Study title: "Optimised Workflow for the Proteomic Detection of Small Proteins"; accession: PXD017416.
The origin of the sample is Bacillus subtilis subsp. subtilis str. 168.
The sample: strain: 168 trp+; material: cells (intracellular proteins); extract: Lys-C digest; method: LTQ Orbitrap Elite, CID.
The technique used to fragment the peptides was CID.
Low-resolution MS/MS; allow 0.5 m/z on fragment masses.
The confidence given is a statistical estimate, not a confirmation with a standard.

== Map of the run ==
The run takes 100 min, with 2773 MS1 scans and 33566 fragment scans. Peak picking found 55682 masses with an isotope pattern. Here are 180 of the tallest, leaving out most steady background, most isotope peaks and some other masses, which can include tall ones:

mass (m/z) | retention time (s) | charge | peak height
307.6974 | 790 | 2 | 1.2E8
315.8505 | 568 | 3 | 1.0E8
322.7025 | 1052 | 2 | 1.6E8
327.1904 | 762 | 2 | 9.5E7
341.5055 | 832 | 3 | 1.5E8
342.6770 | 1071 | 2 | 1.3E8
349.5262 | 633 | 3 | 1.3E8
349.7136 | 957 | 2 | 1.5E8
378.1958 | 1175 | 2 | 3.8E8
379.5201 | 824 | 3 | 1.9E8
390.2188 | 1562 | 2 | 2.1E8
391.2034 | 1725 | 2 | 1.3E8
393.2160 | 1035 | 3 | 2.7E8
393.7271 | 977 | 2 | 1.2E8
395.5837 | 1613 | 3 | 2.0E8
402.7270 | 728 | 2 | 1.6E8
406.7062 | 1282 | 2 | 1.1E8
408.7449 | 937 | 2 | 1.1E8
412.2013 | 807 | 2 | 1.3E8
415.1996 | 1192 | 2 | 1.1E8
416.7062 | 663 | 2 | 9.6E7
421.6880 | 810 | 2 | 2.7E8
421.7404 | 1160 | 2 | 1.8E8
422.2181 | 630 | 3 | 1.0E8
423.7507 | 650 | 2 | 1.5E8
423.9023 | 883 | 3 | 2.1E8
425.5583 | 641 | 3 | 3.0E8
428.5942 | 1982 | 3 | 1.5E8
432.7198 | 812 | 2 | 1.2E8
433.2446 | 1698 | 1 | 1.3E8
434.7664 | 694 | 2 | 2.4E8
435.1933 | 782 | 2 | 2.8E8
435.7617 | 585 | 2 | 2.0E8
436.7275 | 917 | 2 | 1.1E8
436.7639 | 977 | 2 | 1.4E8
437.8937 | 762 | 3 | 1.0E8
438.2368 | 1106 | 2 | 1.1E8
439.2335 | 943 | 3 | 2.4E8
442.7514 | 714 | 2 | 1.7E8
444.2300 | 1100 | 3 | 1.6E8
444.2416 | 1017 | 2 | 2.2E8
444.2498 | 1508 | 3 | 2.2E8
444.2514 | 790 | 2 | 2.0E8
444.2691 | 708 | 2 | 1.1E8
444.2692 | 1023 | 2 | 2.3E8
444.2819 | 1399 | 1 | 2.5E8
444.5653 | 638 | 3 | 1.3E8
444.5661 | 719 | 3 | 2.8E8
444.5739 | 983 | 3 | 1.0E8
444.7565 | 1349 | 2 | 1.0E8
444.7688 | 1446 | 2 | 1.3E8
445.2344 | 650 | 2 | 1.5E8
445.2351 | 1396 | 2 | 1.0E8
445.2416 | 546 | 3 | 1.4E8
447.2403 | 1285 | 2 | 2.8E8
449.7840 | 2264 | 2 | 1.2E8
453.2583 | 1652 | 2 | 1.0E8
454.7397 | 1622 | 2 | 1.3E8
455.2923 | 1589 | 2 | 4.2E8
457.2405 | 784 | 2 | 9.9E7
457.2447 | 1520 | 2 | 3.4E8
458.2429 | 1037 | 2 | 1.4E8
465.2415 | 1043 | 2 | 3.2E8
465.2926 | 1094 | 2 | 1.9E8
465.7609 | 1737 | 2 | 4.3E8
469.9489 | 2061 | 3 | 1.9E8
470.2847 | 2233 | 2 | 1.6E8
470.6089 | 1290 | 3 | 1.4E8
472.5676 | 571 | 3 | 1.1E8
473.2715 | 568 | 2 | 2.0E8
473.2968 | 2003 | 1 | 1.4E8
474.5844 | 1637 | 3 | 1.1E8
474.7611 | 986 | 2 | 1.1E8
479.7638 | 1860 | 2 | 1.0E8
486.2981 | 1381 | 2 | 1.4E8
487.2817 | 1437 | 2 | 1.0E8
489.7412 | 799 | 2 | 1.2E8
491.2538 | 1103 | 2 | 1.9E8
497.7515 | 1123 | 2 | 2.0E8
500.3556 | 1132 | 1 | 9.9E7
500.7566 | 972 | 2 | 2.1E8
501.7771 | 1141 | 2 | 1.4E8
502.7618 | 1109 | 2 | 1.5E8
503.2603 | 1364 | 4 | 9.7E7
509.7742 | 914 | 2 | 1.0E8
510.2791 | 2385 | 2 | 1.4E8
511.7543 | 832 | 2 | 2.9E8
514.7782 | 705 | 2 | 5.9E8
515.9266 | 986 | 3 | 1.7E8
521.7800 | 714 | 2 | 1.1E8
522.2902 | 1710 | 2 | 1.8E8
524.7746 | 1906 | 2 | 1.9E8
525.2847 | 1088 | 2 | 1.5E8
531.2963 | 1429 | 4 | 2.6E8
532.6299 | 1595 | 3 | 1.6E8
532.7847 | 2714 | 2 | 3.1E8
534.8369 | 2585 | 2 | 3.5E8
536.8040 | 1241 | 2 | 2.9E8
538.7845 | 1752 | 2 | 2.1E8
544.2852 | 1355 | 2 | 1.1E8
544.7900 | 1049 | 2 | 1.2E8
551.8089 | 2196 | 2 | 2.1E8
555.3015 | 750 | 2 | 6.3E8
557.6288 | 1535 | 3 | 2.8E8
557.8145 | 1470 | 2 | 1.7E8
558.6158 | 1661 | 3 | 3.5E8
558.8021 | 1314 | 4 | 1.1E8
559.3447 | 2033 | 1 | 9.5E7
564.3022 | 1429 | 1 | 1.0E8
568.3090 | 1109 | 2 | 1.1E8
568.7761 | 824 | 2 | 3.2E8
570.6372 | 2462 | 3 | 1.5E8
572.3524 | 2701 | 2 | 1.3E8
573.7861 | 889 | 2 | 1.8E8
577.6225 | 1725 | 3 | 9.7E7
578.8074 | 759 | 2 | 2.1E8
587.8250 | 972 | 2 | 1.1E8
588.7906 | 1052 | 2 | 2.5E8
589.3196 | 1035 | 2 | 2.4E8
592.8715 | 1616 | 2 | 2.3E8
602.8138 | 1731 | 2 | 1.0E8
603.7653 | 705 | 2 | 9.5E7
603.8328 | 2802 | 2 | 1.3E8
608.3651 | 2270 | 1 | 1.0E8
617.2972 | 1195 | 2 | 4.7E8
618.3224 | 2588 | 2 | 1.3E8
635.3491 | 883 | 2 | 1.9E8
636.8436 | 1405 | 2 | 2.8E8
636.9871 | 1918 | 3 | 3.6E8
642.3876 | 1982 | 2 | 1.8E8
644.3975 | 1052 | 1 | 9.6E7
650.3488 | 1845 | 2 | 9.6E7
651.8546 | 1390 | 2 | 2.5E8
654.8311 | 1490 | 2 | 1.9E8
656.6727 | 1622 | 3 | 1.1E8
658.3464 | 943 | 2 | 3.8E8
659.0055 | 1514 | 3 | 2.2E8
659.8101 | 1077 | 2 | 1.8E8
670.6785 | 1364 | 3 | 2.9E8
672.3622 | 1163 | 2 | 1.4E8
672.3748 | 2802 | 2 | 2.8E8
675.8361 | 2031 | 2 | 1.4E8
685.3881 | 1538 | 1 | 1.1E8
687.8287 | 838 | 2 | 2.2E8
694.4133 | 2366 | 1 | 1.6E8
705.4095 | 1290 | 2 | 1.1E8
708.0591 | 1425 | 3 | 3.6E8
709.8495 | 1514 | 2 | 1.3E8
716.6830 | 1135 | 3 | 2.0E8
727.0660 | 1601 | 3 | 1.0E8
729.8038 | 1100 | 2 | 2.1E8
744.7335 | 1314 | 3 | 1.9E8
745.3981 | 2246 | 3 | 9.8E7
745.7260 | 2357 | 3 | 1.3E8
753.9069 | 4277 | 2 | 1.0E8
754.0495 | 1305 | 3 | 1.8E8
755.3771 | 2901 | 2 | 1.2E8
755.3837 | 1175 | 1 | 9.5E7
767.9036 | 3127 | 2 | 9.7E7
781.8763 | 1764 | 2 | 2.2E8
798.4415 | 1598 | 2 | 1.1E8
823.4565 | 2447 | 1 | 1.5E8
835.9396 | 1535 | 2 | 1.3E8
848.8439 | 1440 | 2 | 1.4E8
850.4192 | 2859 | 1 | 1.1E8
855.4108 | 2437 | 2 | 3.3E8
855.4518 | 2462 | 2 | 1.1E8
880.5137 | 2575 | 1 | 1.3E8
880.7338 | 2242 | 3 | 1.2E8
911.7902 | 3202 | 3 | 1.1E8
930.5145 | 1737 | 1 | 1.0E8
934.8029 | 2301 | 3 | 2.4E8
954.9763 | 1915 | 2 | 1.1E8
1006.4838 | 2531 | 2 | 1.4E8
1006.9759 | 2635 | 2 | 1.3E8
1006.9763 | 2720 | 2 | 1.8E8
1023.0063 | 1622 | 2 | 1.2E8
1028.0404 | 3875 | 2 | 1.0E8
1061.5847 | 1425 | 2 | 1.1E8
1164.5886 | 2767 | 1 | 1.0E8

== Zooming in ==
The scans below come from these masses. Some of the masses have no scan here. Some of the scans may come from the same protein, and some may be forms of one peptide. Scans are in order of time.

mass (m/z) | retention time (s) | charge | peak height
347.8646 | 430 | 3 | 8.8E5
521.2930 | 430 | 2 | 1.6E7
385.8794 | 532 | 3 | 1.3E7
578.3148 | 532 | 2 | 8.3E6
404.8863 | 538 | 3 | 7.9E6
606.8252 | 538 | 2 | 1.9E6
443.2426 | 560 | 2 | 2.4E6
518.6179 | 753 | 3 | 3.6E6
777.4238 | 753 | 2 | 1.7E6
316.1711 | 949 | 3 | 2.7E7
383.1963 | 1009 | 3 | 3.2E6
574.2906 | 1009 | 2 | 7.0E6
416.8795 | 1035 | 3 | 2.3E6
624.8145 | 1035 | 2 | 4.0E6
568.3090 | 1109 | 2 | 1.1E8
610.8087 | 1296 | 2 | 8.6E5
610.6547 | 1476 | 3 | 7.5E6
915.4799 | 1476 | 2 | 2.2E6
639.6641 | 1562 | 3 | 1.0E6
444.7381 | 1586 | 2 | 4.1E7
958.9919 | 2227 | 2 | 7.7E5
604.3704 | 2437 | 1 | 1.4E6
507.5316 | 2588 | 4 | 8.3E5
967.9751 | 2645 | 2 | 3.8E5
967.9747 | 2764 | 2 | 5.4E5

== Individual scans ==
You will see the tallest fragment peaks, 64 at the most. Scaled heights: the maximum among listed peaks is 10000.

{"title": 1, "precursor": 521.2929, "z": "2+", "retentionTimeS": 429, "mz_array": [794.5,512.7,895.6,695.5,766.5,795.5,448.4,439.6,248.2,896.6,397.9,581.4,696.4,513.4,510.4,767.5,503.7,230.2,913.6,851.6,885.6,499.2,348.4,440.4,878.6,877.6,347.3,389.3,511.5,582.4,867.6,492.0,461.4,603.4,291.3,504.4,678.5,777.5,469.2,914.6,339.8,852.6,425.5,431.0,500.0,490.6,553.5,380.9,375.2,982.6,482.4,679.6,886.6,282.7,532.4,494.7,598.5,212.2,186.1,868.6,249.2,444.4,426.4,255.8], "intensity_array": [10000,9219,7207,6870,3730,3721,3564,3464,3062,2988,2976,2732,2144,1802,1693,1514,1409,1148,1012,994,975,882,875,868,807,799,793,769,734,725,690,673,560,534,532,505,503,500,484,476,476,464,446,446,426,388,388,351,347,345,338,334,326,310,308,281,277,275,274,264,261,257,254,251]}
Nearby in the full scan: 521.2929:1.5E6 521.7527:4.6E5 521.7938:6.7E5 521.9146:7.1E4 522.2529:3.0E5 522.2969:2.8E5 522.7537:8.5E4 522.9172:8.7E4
Assignments: 248.2: y2 +TK, 347.3: y3 +V, 461.4: y4 +N, 532.4: y5 +A, 603.4: y6 +A, 885.6: y9 +GPQ, 510.4: b5, 581.4: b6 +A, 695.5: b7 +N, 348.4: b7(2+), 794.5: b8 +V, 397.9: b8(2+), 895.6: b9 +T, 448.4: b9(2+), 230.2: y2-H2O, 444.4: y4-NH3, 678.5: b7-NH3, 777.5: b8-NH3, 877.6: b9-H2O, 878.6: b9-NH3, 186.1: a2, 482.4: a5, 512.7: prec-H2O(2+), 511.5: b5 M+1, 582.4: b6 M+1, 696.4: b7 M+1, 795.5: b8 M+1, 886.6: y9 M+1, 896.6: b9 M+1
ID: RGPQAANVTK
ID confidence: 99%

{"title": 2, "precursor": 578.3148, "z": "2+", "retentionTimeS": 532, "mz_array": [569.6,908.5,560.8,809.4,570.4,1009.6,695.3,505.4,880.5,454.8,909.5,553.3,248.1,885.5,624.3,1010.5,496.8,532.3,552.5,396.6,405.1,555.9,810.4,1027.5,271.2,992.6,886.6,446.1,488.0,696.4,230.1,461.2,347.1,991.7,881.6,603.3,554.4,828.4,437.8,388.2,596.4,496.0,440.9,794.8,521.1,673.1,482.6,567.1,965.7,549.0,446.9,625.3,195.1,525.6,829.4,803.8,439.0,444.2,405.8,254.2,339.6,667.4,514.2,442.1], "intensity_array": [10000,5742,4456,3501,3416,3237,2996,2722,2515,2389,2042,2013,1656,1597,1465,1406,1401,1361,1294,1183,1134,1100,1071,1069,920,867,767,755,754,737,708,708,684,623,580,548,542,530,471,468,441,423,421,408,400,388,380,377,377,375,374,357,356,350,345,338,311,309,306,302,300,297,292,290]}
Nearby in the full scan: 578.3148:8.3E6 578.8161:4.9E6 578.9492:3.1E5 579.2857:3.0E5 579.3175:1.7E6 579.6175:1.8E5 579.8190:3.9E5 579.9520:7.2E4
Compared with scan 1, the neutral mass is about 114.04 Da heavier. Recurring here: that scan's y2, y3, y4, y5, y6 and y9. Shifted by that mass, divided by the ion's charge: that scan's b5 to 624.3 (b6 here), b6 to 695.3 (b7 here), b7 to 809.4 (b8 here), b8 to 908.5 (b9 here), b8(2+) to 454.8 (b9(2+) here).
Assignments: 248.1: y2 +TK, 347.1: y3 +V, 461.2: y4 +N, 532.3: y5 +A, 603.3: y6 +A, 828.4: y8 +PQ, 885.5: y9 +G, 271.2: b2 +NR, 553.3: b5 +GPQ, 624.3: b6 +A, 695.3: b7 +A, 809.4: b8 +N, 908.5: b9 +V, 454.8: b9(2+), 1009.6: b10 +T, 505.4: b10(2+), 444.2: y4-NH3, 514.2: y5-H2O, 254.2: b2-NH3, 991.7: b10-H2O, 992.6: b10-NH3, 596.4: a6, 667.4: a7, 880.5: a9, 569.6: prec-H2O(2+), 554.4: b5 M+1, 625.3: b6 M+1, 696.4: b7 M+1, 810.4: b8 M+1, 829.4: y8 M+1, 886.6: y9 M+1, 909.5: b9 M+1, 1010.5: b10 M+1
ID: NRGPQAANVTK
ID confidence: 99%

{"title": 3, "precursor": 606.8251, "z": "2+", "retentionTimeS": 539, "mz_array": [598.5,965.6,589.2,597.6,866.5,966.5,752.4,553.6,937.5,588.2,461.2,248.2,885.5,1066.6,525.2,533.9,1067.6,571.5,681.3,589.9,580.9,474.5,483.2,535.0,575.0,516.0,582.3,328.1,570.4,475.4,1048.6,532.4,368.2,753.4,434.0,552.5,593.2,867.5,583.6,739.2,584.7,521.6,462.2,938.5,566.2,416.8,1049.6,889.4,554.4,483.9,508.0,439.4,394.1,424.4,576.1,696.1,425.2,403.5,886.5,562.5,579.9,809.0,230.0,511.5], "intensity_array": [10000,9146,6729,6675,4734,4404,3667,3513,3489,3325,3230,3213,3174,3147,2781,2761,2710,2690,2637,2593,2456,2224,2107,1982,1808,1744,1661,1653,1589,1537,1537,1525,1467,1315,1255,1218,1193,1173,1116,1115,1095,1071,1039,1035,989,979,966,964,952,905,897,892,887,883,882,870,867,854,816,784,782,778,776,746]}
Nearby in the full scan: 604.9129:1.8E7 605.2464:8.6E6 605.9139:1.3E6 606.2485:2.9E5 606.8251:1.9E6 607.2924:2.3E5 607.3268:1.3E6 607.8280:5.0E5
Relative to scan 2, the neutral mass is about 57.02 Da heavier. The peaks in common include scan 2's y2, y4, y5 and y9. Shifted by that mass: scan 2's b2 to 328.1 (b3 here), b6 to 681.3 (b7 here), b7 to 752.4 (b8 here), b8 to 866.5 (b9 here), b9 to 965.6 (b10 here).
Assignments: 248.2: y2 +TK, 461.2: y4 +NV, 532.4: y5 +A, 885.5: y9, 328.1: b3 +GNR, 681.3: b7, 752.4: b8 +A, 866.5: b9 +N, 965.6: b10 +V, 1066.6: b11 +T, 368.2: b4-NH3, 1048.6: b11-H2O, 597.6: prec-H2O(2+), 462.2: y4 M+1, 753.4: b8 M+1, 886.5: y9 M+1, 966.5: b10 M+1, 1049.6: b11-H2O M+1, 1067.6: b11 M+1
ID: GNRGPQAANVTK
ID confidence: 99%

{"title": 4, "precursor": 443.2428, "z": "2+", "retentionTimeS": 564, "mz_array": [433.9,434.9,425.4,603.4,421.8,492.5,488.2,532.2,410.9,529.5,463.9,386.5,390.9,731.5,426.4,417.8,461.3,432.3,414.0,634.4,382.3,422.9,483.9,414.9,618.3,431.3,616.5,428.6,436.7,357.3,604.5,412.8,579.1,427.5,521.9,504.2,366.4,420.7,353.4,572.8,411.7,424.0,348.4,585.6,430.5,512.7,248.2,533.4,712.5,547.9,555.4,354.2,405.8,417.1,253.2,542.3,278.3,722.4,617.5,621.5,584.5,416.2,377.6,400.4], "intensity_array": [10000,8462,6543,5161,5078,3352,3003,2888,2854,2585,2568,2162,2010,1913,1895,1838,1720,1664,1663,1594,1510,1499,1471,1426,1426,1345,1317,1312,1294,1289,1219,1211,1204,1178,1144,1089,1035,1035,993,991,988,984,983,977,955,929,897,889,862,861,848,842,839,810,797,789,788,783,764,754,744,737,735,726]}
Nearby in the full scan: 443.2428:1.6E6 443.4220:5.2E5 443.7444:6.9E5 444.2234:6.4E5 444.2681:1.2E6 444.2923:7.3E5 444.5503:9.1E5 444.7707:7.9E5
Against scan 1, the neutral mass is about 156.10 Da lighter. Shared peaks include scan 1's y2, y4 and y6. Shifted by that mass: that scan's b6 to 425.4 (b5 here).
Assignments: 248.2: y2 +TK, 461.3: y4 +NV, 603.4: y6 +AA, 731.5: y7 +Q, 425.4: b5, 722.4: b8-NH3, 433.9: prec-H2O(2+), 426.4: b5 M+1, 604.5: y6 M+1
ID: GPQAANVTK
ID confidence: 98%

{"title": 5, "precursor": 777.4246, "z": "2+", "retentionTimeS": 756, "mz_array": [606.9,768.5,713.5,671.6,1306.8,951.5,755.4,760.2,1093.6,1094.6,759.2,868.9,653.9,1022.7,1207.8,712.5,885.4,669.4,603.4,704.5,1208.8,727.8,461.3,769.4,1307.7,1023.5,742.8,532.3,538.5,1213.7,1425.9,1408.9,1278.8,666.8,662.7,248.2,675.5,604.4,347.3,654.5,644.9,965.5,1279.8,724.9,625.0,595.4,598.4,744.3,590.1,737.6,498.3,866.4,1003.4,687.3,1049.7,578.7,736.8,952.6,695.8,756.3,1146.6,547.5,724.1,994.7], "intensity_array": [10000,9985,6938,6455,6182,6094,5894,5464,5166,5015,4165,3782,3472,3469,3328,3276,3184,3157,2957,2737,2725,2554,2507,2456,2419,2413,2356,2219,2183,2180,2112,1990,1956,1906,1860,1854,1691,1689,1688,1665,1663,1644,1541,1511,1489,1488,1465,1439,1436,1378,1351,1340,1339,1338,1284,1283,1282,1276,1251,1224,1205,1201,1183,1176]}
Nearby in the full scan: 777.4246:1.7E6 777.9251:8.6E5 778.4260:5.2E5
Compared with scan 3, this peptide measures about 341.20 Da heavier. Recurring here: that scan's y2, y4, y5 and y9. Moved by the same mass: scan 3's b3 to 669.4 (b6 here), b7 to 1022.7 (b10 here), b8 to 1093.6 (b11 here), b9 to 1207.8 (b12 here), b10 to 1306.8 (b13 here).
Assignments: 248.2: y2 +TK, 347.3: y3 +V, 461.3: y4 +N, 532.3: y5 +A, 603.4: y6 +A, 885.4: y9 +GPQ, 606.9: y12(2+) +GNR, 671.6: y13(2+) +E, 669.4: b6, 951.5: b9 +GPQ, 1022.7: b10 +A, 1093.6: b11 +A, 547.5: b11(2+), 1207.8: b12 +N, 1306.8: b13 +V, 653.9: b13(2+), 704.5: b14(2+) +T, 1278.8: a13, 768.5: prec-H2O(2+), 952.6: b9 M+1, 1023.5: b10 M+1, 1208.8: b12 M+1, 1307.7: b13 M+1
ID: IVEGNRGPQAANVTK
ID confidence: 99%

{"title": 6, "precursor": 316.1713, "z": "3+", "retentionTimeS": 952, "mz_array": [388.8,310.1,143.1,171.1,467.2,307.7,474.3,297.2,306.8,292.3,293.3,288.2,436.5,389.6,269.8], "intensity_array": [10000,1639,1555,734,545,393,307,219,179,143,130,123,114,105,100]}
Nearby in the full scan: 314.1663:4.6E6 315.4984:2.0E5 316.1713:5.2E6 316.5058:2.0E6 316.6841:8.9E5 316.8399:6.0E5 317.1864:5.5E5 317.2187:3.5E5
Assignments: 310.1: y2 +YK, 388.8: y6(2+), 297.2: y7(3+) +I, 171.1: b2 +GI, 143.1: a2
ID: GITHIDYK
ID confidence: 70%
Alternatives: none of these, 30%

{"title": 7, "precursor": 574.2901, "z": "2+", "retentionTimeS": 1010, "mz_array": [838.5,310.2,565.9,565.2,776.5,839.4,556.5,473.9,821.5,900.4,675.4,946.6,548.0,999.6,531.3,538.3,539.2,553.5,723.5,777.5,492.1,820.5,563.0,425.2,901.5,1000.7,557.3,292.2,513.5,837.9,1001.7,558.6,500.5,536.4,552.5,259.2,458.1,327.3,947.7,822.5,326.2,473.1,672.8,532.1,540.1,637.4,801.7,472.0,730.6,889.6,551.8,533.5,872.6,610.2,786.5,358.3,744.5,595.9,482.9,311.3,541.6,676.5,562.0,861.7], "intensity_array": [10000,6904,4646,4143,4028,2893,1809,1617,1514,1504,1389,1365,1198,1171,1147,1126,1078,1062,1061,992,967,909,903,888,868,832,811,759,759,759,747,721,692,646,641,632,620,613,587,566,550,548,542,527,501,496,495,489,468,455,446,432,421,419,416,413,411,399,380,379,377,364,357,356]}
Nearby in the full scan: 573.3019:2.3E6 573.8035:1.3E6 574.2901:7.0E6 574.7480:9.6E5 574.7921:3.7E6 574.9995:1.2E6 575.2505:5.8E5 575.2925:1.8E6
Assignments: 310.2: y2 +YK, 425.2: y3 +D, 538.3: y4 +I, 675.4: y5 +H, 776.5: y6 +T, 889.6: y7 +I, 946.6: y8 +G, 473.9: y8(2+), 259.2: b3 +SNG, 610.2: b6 +ITH, 723.5: b7 +I, 838.5: b8 +D, 292.2: y2-H2O, 872.6: y7-NH3, 820.5: b8-H2O, 821.5: b8-NH3, 565.2: prec-H2O(2+), 676.5: y5 M+1, 777.5: y6 M+1, 822.5: b8-NH3 M+1, 839.4: b8 M+1, 947.7: y8 M+1
ID: SNGITHIDYK
ID confidence: 99%

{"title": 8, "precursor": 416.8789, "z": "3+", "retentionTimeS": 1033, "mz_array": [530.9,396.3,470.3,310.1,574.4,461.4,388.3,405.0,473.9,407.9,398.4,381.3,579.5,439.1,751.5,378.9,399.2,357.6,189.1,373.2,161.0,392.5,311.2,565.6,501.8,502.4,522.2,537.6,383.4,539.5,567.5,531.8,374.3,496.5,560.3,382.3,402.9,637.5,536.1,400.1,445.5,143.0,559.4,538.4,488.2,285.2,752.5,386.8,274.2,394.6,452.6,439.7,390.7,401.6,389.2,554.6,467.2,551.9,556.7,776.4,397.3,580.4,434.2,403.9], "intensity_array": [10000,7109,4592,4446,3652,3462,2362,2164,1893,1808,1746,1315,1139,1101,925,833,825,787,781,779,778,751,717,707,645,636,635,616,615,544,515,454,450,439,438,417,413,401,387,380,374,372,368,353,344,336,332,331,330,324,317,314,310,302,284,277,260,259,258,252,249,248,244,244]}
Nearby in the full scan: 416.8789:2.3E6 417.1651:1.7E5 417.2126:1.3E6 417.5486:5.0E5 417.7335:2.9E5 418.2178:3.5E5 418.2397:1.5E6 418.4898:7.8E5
Relative to scan 7, this peptide measures about 101.05 Da heavier. The peaks in common include scan 7's y2, y6 and y8(2+).
Assignments: 310.1: y2 +YK, 776.4: y6, 473.9: y8(2+) +GI, 530.9: y9(2+) +N, 574.4: y10(2+) +S, 189.1: b2 +TS, 470.3: b9(2+), 461.4: b9-H2O(2+)
ID: TSNGITHIDYK
ID confidence: 99%

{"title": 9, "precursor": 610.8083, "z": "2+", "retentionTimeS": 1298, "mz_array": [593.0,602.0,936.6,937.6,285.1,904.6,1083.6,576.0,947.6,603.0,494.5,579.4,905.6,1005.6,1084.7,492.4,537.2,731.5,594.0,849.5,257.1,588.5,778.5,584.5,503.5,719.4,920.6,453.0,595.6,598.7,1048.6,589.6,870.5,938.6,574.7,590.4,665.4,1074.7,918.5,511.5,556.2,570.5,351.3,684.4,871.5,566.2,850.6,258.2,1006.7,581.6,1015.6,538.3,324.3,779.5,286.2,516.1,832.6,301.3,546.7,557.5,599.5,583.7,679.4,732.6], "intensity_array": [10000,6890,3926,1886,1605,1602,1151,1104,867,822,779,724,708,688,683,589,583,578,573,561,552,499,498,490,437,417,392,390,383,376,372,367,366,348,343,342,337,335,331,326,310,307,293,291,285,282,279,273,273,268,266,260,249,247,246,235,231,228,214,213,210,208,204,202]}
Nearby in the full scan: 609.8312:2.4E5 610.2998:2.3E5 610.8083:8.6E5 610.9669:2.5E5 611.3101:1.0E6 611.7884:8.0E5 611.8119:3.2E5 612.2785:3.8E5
Assignments: 351.3: y3 +GFK, 665.4: y6 +QGE, 778.5: y7 +I, 849.5: y8 +A, 936.6: y9 +S, 1083.6: y10 +F, 285.1: b2 +HF, 684.4: b6, 870.5: b8 +GE, 1074.7: b10 +GF, 832.6: y8-NH3, 918.5: y9-H2O, 257.1: a2, 602.0: prec-H2O(2+), 779.5: y7 M+1, 850.6: y8 M+1, 937.6: y9 M+1, 1084.7: y10 M+1
ID: HFSAIQGEGFK
ID confidence: 99%

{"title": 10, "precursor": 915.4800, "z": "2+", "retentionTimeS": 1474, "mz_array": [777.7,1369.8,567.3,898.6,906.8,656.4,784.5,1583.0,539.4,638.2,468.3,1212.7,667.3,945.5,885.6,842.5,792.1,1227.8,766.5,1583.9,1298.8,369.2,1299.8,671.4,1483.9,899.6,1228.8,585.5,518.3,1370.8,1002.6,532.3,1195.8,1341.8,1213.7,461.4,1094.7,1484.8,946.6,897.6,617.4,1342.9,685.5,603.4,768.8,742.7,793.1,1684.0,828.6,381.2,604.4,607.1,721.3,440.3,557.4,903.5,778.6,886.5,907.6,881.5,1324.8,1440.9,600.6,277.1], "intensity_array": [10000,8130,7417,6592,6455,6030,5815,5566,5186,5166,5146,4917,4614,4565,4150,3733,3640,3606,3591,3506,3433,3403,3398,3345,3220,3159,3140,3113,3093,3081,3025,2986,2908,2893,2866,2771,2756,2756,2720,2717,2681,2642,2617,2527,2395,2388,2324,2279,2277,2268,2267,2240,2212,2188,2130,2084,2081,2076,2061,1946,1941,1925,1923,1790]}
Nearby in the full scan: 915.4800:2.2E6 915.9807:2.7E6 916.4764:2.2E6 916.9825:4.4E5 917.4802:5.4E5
Compared with scan 5, the neutral mass is about 276.11 Da heavier. Recurring here: that scan's y4, y6, y9, y12(2+) and y13(2+). Shifted by that mass, divided by the ion's charge: scan 5's b6 to 945.5 (b8 here), b9 to 1227.8 (b11 here), b10 to 1298.8 (b12 here), b11 to 1369.8 (b13 here), b11(2+) to 685.5 (b13(2+) here).
Assignments: 461.4: y4, 603.4: y6 +AA, 828.6: y8 +PQ, 885.6: y9 +G, 1212.7: y12 +GNR, 607.1: y12(2+), 1341.8: y13 +E, 671.4: y13(2+), 1440.9: y14 +V, 721.3: y14(2+), 777.7: y15(2+) +I, 277.1: b2 +FE, 945.5: b8, 1002.6: b9 +G, 1227.8: b11 +PQ, 1298.8: b12 +A, 1369.8: b13 +A, 685.5: b13(2+), 1483.9: b14 +N, 742.7: b14(2+), 1583.0: b15 +V, 792.1: b15(2+), 1684.0: b16 +T, 585.5: y6-H2O, 1195.8: y12-NH3, 1324.8: y13-NH3, 768.8: y15-H2O(2+), 906.8: prec-H2O(2+), 886.5: y9 M+1, 946.6: b8 M+1, 1213.7: y12 M+1, 1228.8: b11 M+1, 1299.8: b12 M+1, 1342.9: y13 M+1, 1370.8: b13 M+1, 1484.8: b14 M+1, 1583.9: b15 M+1
ID: FEIVEGNRGPQAANVTK
ID confidence: 99%

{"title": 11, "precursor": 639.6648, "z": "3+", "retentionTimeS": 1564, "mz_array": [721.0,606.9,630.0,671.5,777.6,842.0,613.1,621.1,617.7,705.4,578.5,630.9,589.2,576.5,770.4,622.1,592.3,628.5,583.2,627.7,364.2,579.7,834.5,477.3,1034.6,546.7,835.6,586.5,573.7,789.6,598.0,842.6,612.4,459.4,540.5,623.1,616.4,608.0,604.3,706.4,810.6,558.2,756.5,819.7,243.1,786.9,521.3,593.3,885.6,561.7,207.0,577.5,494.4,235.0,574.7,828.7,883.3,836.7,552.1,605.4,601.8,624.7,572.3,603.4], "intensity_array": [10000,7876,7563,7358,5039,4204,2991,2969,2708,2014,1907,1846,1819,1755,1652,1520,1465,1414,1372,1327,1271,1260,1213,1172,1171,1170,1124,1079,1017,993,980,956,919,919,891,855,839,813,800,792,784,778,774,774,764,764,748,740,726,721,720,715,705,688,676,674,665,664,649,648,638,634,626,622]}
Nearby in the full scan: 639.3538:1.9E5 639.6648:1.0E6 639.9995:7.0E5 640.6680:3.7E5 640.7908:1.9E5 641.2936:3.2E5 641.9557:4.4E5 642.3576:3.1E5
Against scan 10, this peptide measures about 87.03 Da heavier. Shared peaks include scan 10's y6, y8, y9, y12(2+), y13(2+), y14(2+) and y15(2+). Shifted by that mass: scan 10's b2 to 364.2 (b3 here).
Assignments: 603.4: y6, 828.7: y8 +PQ, 885.6: y9 +G, 521.3: y10(2+) +R, 578.5: y11(2+) +N, 606.9: y12(2+) +G, 671.5: y13(2+) +E, 721.0: y14(2+) +V, 777.6: y15(2+) +I, 842.0: y16(2+) +E, 235.0: b2 +SF, 364.2: b3 +E, 477.3: b4 +I, 576.5: b5 +V, 705.4: b6 +E, 810.6: y8-H2O, 598.0: y12-H2O(2+), 459.4: b4-H2O, 207.0: a2, 577.5: b5 M+1, 706.4: b6 M+1
ID: SFEIVEGNRGPQAANVTK
ID confidence: 99%

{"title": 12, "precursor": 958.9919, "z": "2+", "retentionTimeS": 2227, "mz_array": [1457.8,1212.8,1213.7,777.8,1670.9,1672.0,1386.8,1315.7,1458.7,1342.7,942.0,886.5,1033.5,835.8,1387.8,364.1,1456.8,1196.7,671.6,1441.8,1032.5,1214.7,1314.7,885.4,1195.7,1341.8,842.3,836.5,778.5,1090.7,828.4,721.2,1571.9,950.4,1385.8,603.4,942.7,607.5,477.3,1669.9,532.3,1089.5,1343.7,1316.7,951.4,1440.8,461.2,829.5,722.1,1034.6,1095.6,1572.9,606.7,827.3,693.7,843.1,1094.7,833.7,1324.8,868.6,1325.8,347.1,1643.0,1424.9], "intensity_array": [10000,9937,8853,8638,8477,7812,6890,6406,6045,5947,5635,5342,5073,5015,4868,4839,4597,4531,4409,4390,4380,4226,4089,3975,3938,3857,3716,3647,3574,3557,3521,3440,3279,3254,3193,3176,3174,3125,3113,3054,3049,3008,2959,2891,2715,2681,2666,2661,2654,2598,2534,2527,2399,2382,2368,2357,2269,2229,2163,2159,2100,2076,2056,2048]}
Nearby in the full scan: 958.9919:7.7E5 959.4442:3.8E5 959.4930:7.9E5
The same neutral mass as scan 11, at another charge, but 11 min later. The peaks in common include scan 11's b4, y6, y8, y9, y13(2+), y14(2+), y15(2+) and y16(2+).
Assignments: 347.1: y3 +VTK, 461.2: y4 +N, 532.3: y5 +A, 603.4: y6 +A, 828.4: y8 +PQ, 885.4: y9 +G, 1212.8: y12 +GNR, 1341.8: y13 +E, 671.6: y13(2+), 1440.8: y14 +V, 721.2: y14(2+), 777.8: y15(2+) +I, 842.3: y16(2+) +E, 364.1: b3 +SFE, 477.3: b4 +I, 1032.5: b9, 1089.5: b10 +G, 1314.7: b12 +PQ, 1385.8: b13 +A, 693.7: b13(2+), 1456.8: b14 +A, 1669.9: b16 +NV, 868.6: y9-NH3, 1324.8: y13-NH3, 950.4: prec-H2O(2+), 1213.7: y12 M+1, 1325.8: y13-NH3 M+1
ID: SFEIVEGNRGPQAANVTK
ID confidence: 99%

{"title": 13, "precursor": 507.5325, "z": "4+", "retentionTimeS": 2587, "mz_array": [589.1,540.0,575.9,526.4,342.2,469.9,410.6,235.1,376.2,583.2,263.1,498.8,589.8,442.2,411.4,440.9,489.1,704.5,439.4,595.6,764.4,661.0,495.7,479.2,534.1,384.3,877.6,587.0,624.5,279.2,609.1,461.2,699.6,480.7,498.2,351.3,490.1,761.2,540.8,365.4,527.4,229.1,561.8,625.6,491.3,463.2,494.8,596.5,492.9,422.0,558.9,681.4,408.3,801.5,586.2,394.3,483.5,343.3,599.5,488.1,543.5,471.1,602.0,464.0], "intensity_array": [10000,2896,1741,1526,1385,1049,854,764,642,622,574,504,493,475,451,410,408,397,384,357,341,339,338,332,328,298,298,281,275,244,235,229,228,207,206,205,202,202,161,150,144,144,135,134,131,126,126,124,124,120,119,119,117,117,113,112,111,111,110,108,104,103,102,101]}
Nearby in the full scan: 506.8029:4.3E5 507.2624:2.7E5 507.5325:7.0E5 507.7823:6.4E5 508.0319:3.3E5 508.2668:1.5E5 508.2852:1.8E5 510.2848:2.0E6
Assignments: 461.2: y4, 469.9: y9(2+), 526.4: y10(2+) +I, 575.9: y11(2+) +V, 661.0: y13(2+) +GL, 704.5: y14(2+) +S, 761.2: y15(2+) +L, 540.0: y16(3+) +P, 589.1: y17(3+) +F, 263.1: b2 +YV, 764.4: b7, 877.6: b8 +L, 235.1: a2
ID: YVFPLSGLVIGHPADRSAK
ID confidence: 99%

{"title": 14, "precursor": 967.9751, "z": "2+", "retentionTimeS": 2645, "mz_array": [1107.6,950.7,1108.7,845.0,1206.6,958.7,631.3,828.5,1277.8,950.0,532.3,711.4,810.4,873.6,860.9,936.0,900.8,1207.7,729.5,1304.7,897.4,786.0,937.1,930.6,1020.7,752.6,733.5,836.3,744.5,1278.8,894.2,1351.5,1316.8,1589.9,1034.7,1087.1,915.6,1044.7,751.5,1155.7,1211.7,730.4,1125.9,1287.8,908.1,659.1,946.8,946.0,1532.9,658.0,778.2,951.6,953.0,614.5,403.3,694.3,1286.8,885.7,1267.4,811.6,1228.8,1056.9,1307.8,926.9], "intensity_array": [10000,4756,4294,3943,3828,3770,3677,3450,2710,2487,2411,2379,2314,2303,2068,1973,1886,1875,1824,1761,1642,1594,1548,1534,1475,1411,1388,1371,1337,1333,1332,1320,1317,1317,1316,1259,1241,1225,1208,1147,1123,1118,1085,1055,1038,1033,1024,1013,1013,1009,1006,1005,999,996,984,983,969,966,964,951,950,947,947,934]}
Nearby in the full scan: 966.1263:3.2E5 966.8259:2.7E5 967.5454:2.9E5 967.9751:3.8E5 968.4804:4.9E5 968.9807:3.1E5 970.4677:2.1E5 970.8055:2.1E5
Assignments: none made
ID: unassigned

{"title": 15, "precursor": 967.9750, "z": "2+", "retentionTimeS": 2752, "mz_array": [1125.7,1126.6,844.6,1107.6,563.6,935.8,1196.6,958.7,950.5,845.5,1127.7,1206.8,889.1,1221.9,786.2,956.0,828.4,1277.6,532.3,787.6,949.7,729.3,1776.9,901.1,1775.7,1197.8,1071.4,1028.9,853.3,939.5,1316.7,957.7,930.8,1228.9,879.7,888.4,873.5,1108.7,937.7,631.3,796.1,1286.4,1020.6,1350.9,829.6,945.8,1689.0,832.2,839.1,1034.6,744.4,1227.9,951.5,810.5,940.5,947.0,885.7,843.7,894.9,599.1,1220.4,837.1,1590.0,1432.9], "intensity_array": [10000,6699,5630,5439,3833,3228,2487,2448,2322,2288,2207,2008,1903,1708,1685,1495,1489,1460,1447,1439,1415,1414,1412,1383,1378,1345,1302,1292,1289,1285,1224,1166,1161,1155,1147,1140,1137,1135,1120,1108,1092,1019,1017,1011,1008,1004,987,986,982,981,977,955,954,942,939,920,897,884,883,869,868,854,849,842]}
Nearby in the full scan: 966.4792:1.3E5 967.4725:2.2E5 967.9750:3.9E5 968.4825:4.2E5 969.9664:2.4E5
Assignments: 532.3: y4, 631.3: y5 +V, 744.4: y6 +I, 873.5: y7 +E, 1020.6: y8 +F, 1107.6: y9 +S, 1206.8: y10 +V, 1277.6: y11 +A, 729.3: b7, 828.4: b8 +V, 810.5: b8-H2O, 1034.6: a10, 1108.7: y9 M+1
ID: TLEEGQAVSFEIVE(+57.02)GNR
ID confidence: 70%
Alternatives: none of these, 30%

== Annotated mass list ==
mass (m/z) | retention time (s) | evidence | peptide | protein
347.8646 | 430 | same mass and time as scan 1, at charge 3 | RGPQAANVTK | cspB
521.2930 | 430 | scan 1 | RGPQAANVTK | cspB
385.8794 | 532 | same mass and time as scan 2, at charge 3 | NRGPQAANVTK | cspB
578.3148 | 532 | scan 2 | NRGPQAANVTK | cspB
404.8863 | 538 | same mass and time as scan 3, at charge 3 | GNRGPQAANVTK | cspB
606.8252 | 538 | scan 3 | GNRGPQAANVTK | cspB
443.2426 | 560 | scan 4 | GPQAANVTK | cspB
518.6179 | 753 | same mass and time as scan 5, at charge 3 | IVEGNRGPQAANVTK | cspB
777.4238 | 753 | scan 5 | IVEGNRGPQAANVTK | cspB
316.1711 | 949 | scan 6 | GITHIDYK (uncertain) | rpsR, if the peptide is right
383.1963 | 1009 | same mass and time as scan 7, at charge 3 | SNGITHIDYK | rpsR
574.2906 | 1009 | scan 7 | SNGITHIDYK | rpsR
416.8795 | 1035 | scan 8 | TSNGITHIDYK | rpsR
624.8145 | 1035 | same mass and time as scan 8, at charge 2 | TSNGITHIDYK | rpsR
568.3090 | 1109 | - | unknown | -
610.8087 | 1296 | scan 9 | HFSAIQGEGFK | cspB
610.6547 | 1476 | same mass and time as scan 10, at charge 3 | FEIVEGNRGPQAANVTK | cspB
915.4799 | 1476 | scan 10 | FEIVEGNRGPQAANVTK | cspB
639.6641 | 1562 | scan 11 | SFEIVEGNRGPQAANVTK | cspB
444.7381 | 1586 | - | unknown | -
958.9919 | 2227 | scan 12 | SFEIVEGNRGPQAANVTK | cspB
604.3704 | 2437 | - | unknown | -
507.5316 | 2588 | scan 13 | YVFPLSGLVIGHPADRSAK | nfrA2
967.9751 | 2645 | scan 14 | unknown | -
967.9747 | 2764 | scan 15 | TLEEGQAVSFEIVE(+57.02)GNR (uncertain) | cspB, if the peptide is right

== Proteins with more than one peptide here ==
- Scans 1, 2, 3, 4, 5, 9, 10, 11 and 12: 8 peptides of Cold shock protein CspB (cspB, P32081). These scans cover residues 29-39 and 48-65 of its 67 residues. Scan 15 may belong here too.
- Scans 7 and 8: 2 peptides of Small ribosomal subunit protein bS18 (rpsR, P21475). These scans cover residues 19-29 of its 79 residues. Scan 6 may belong here too.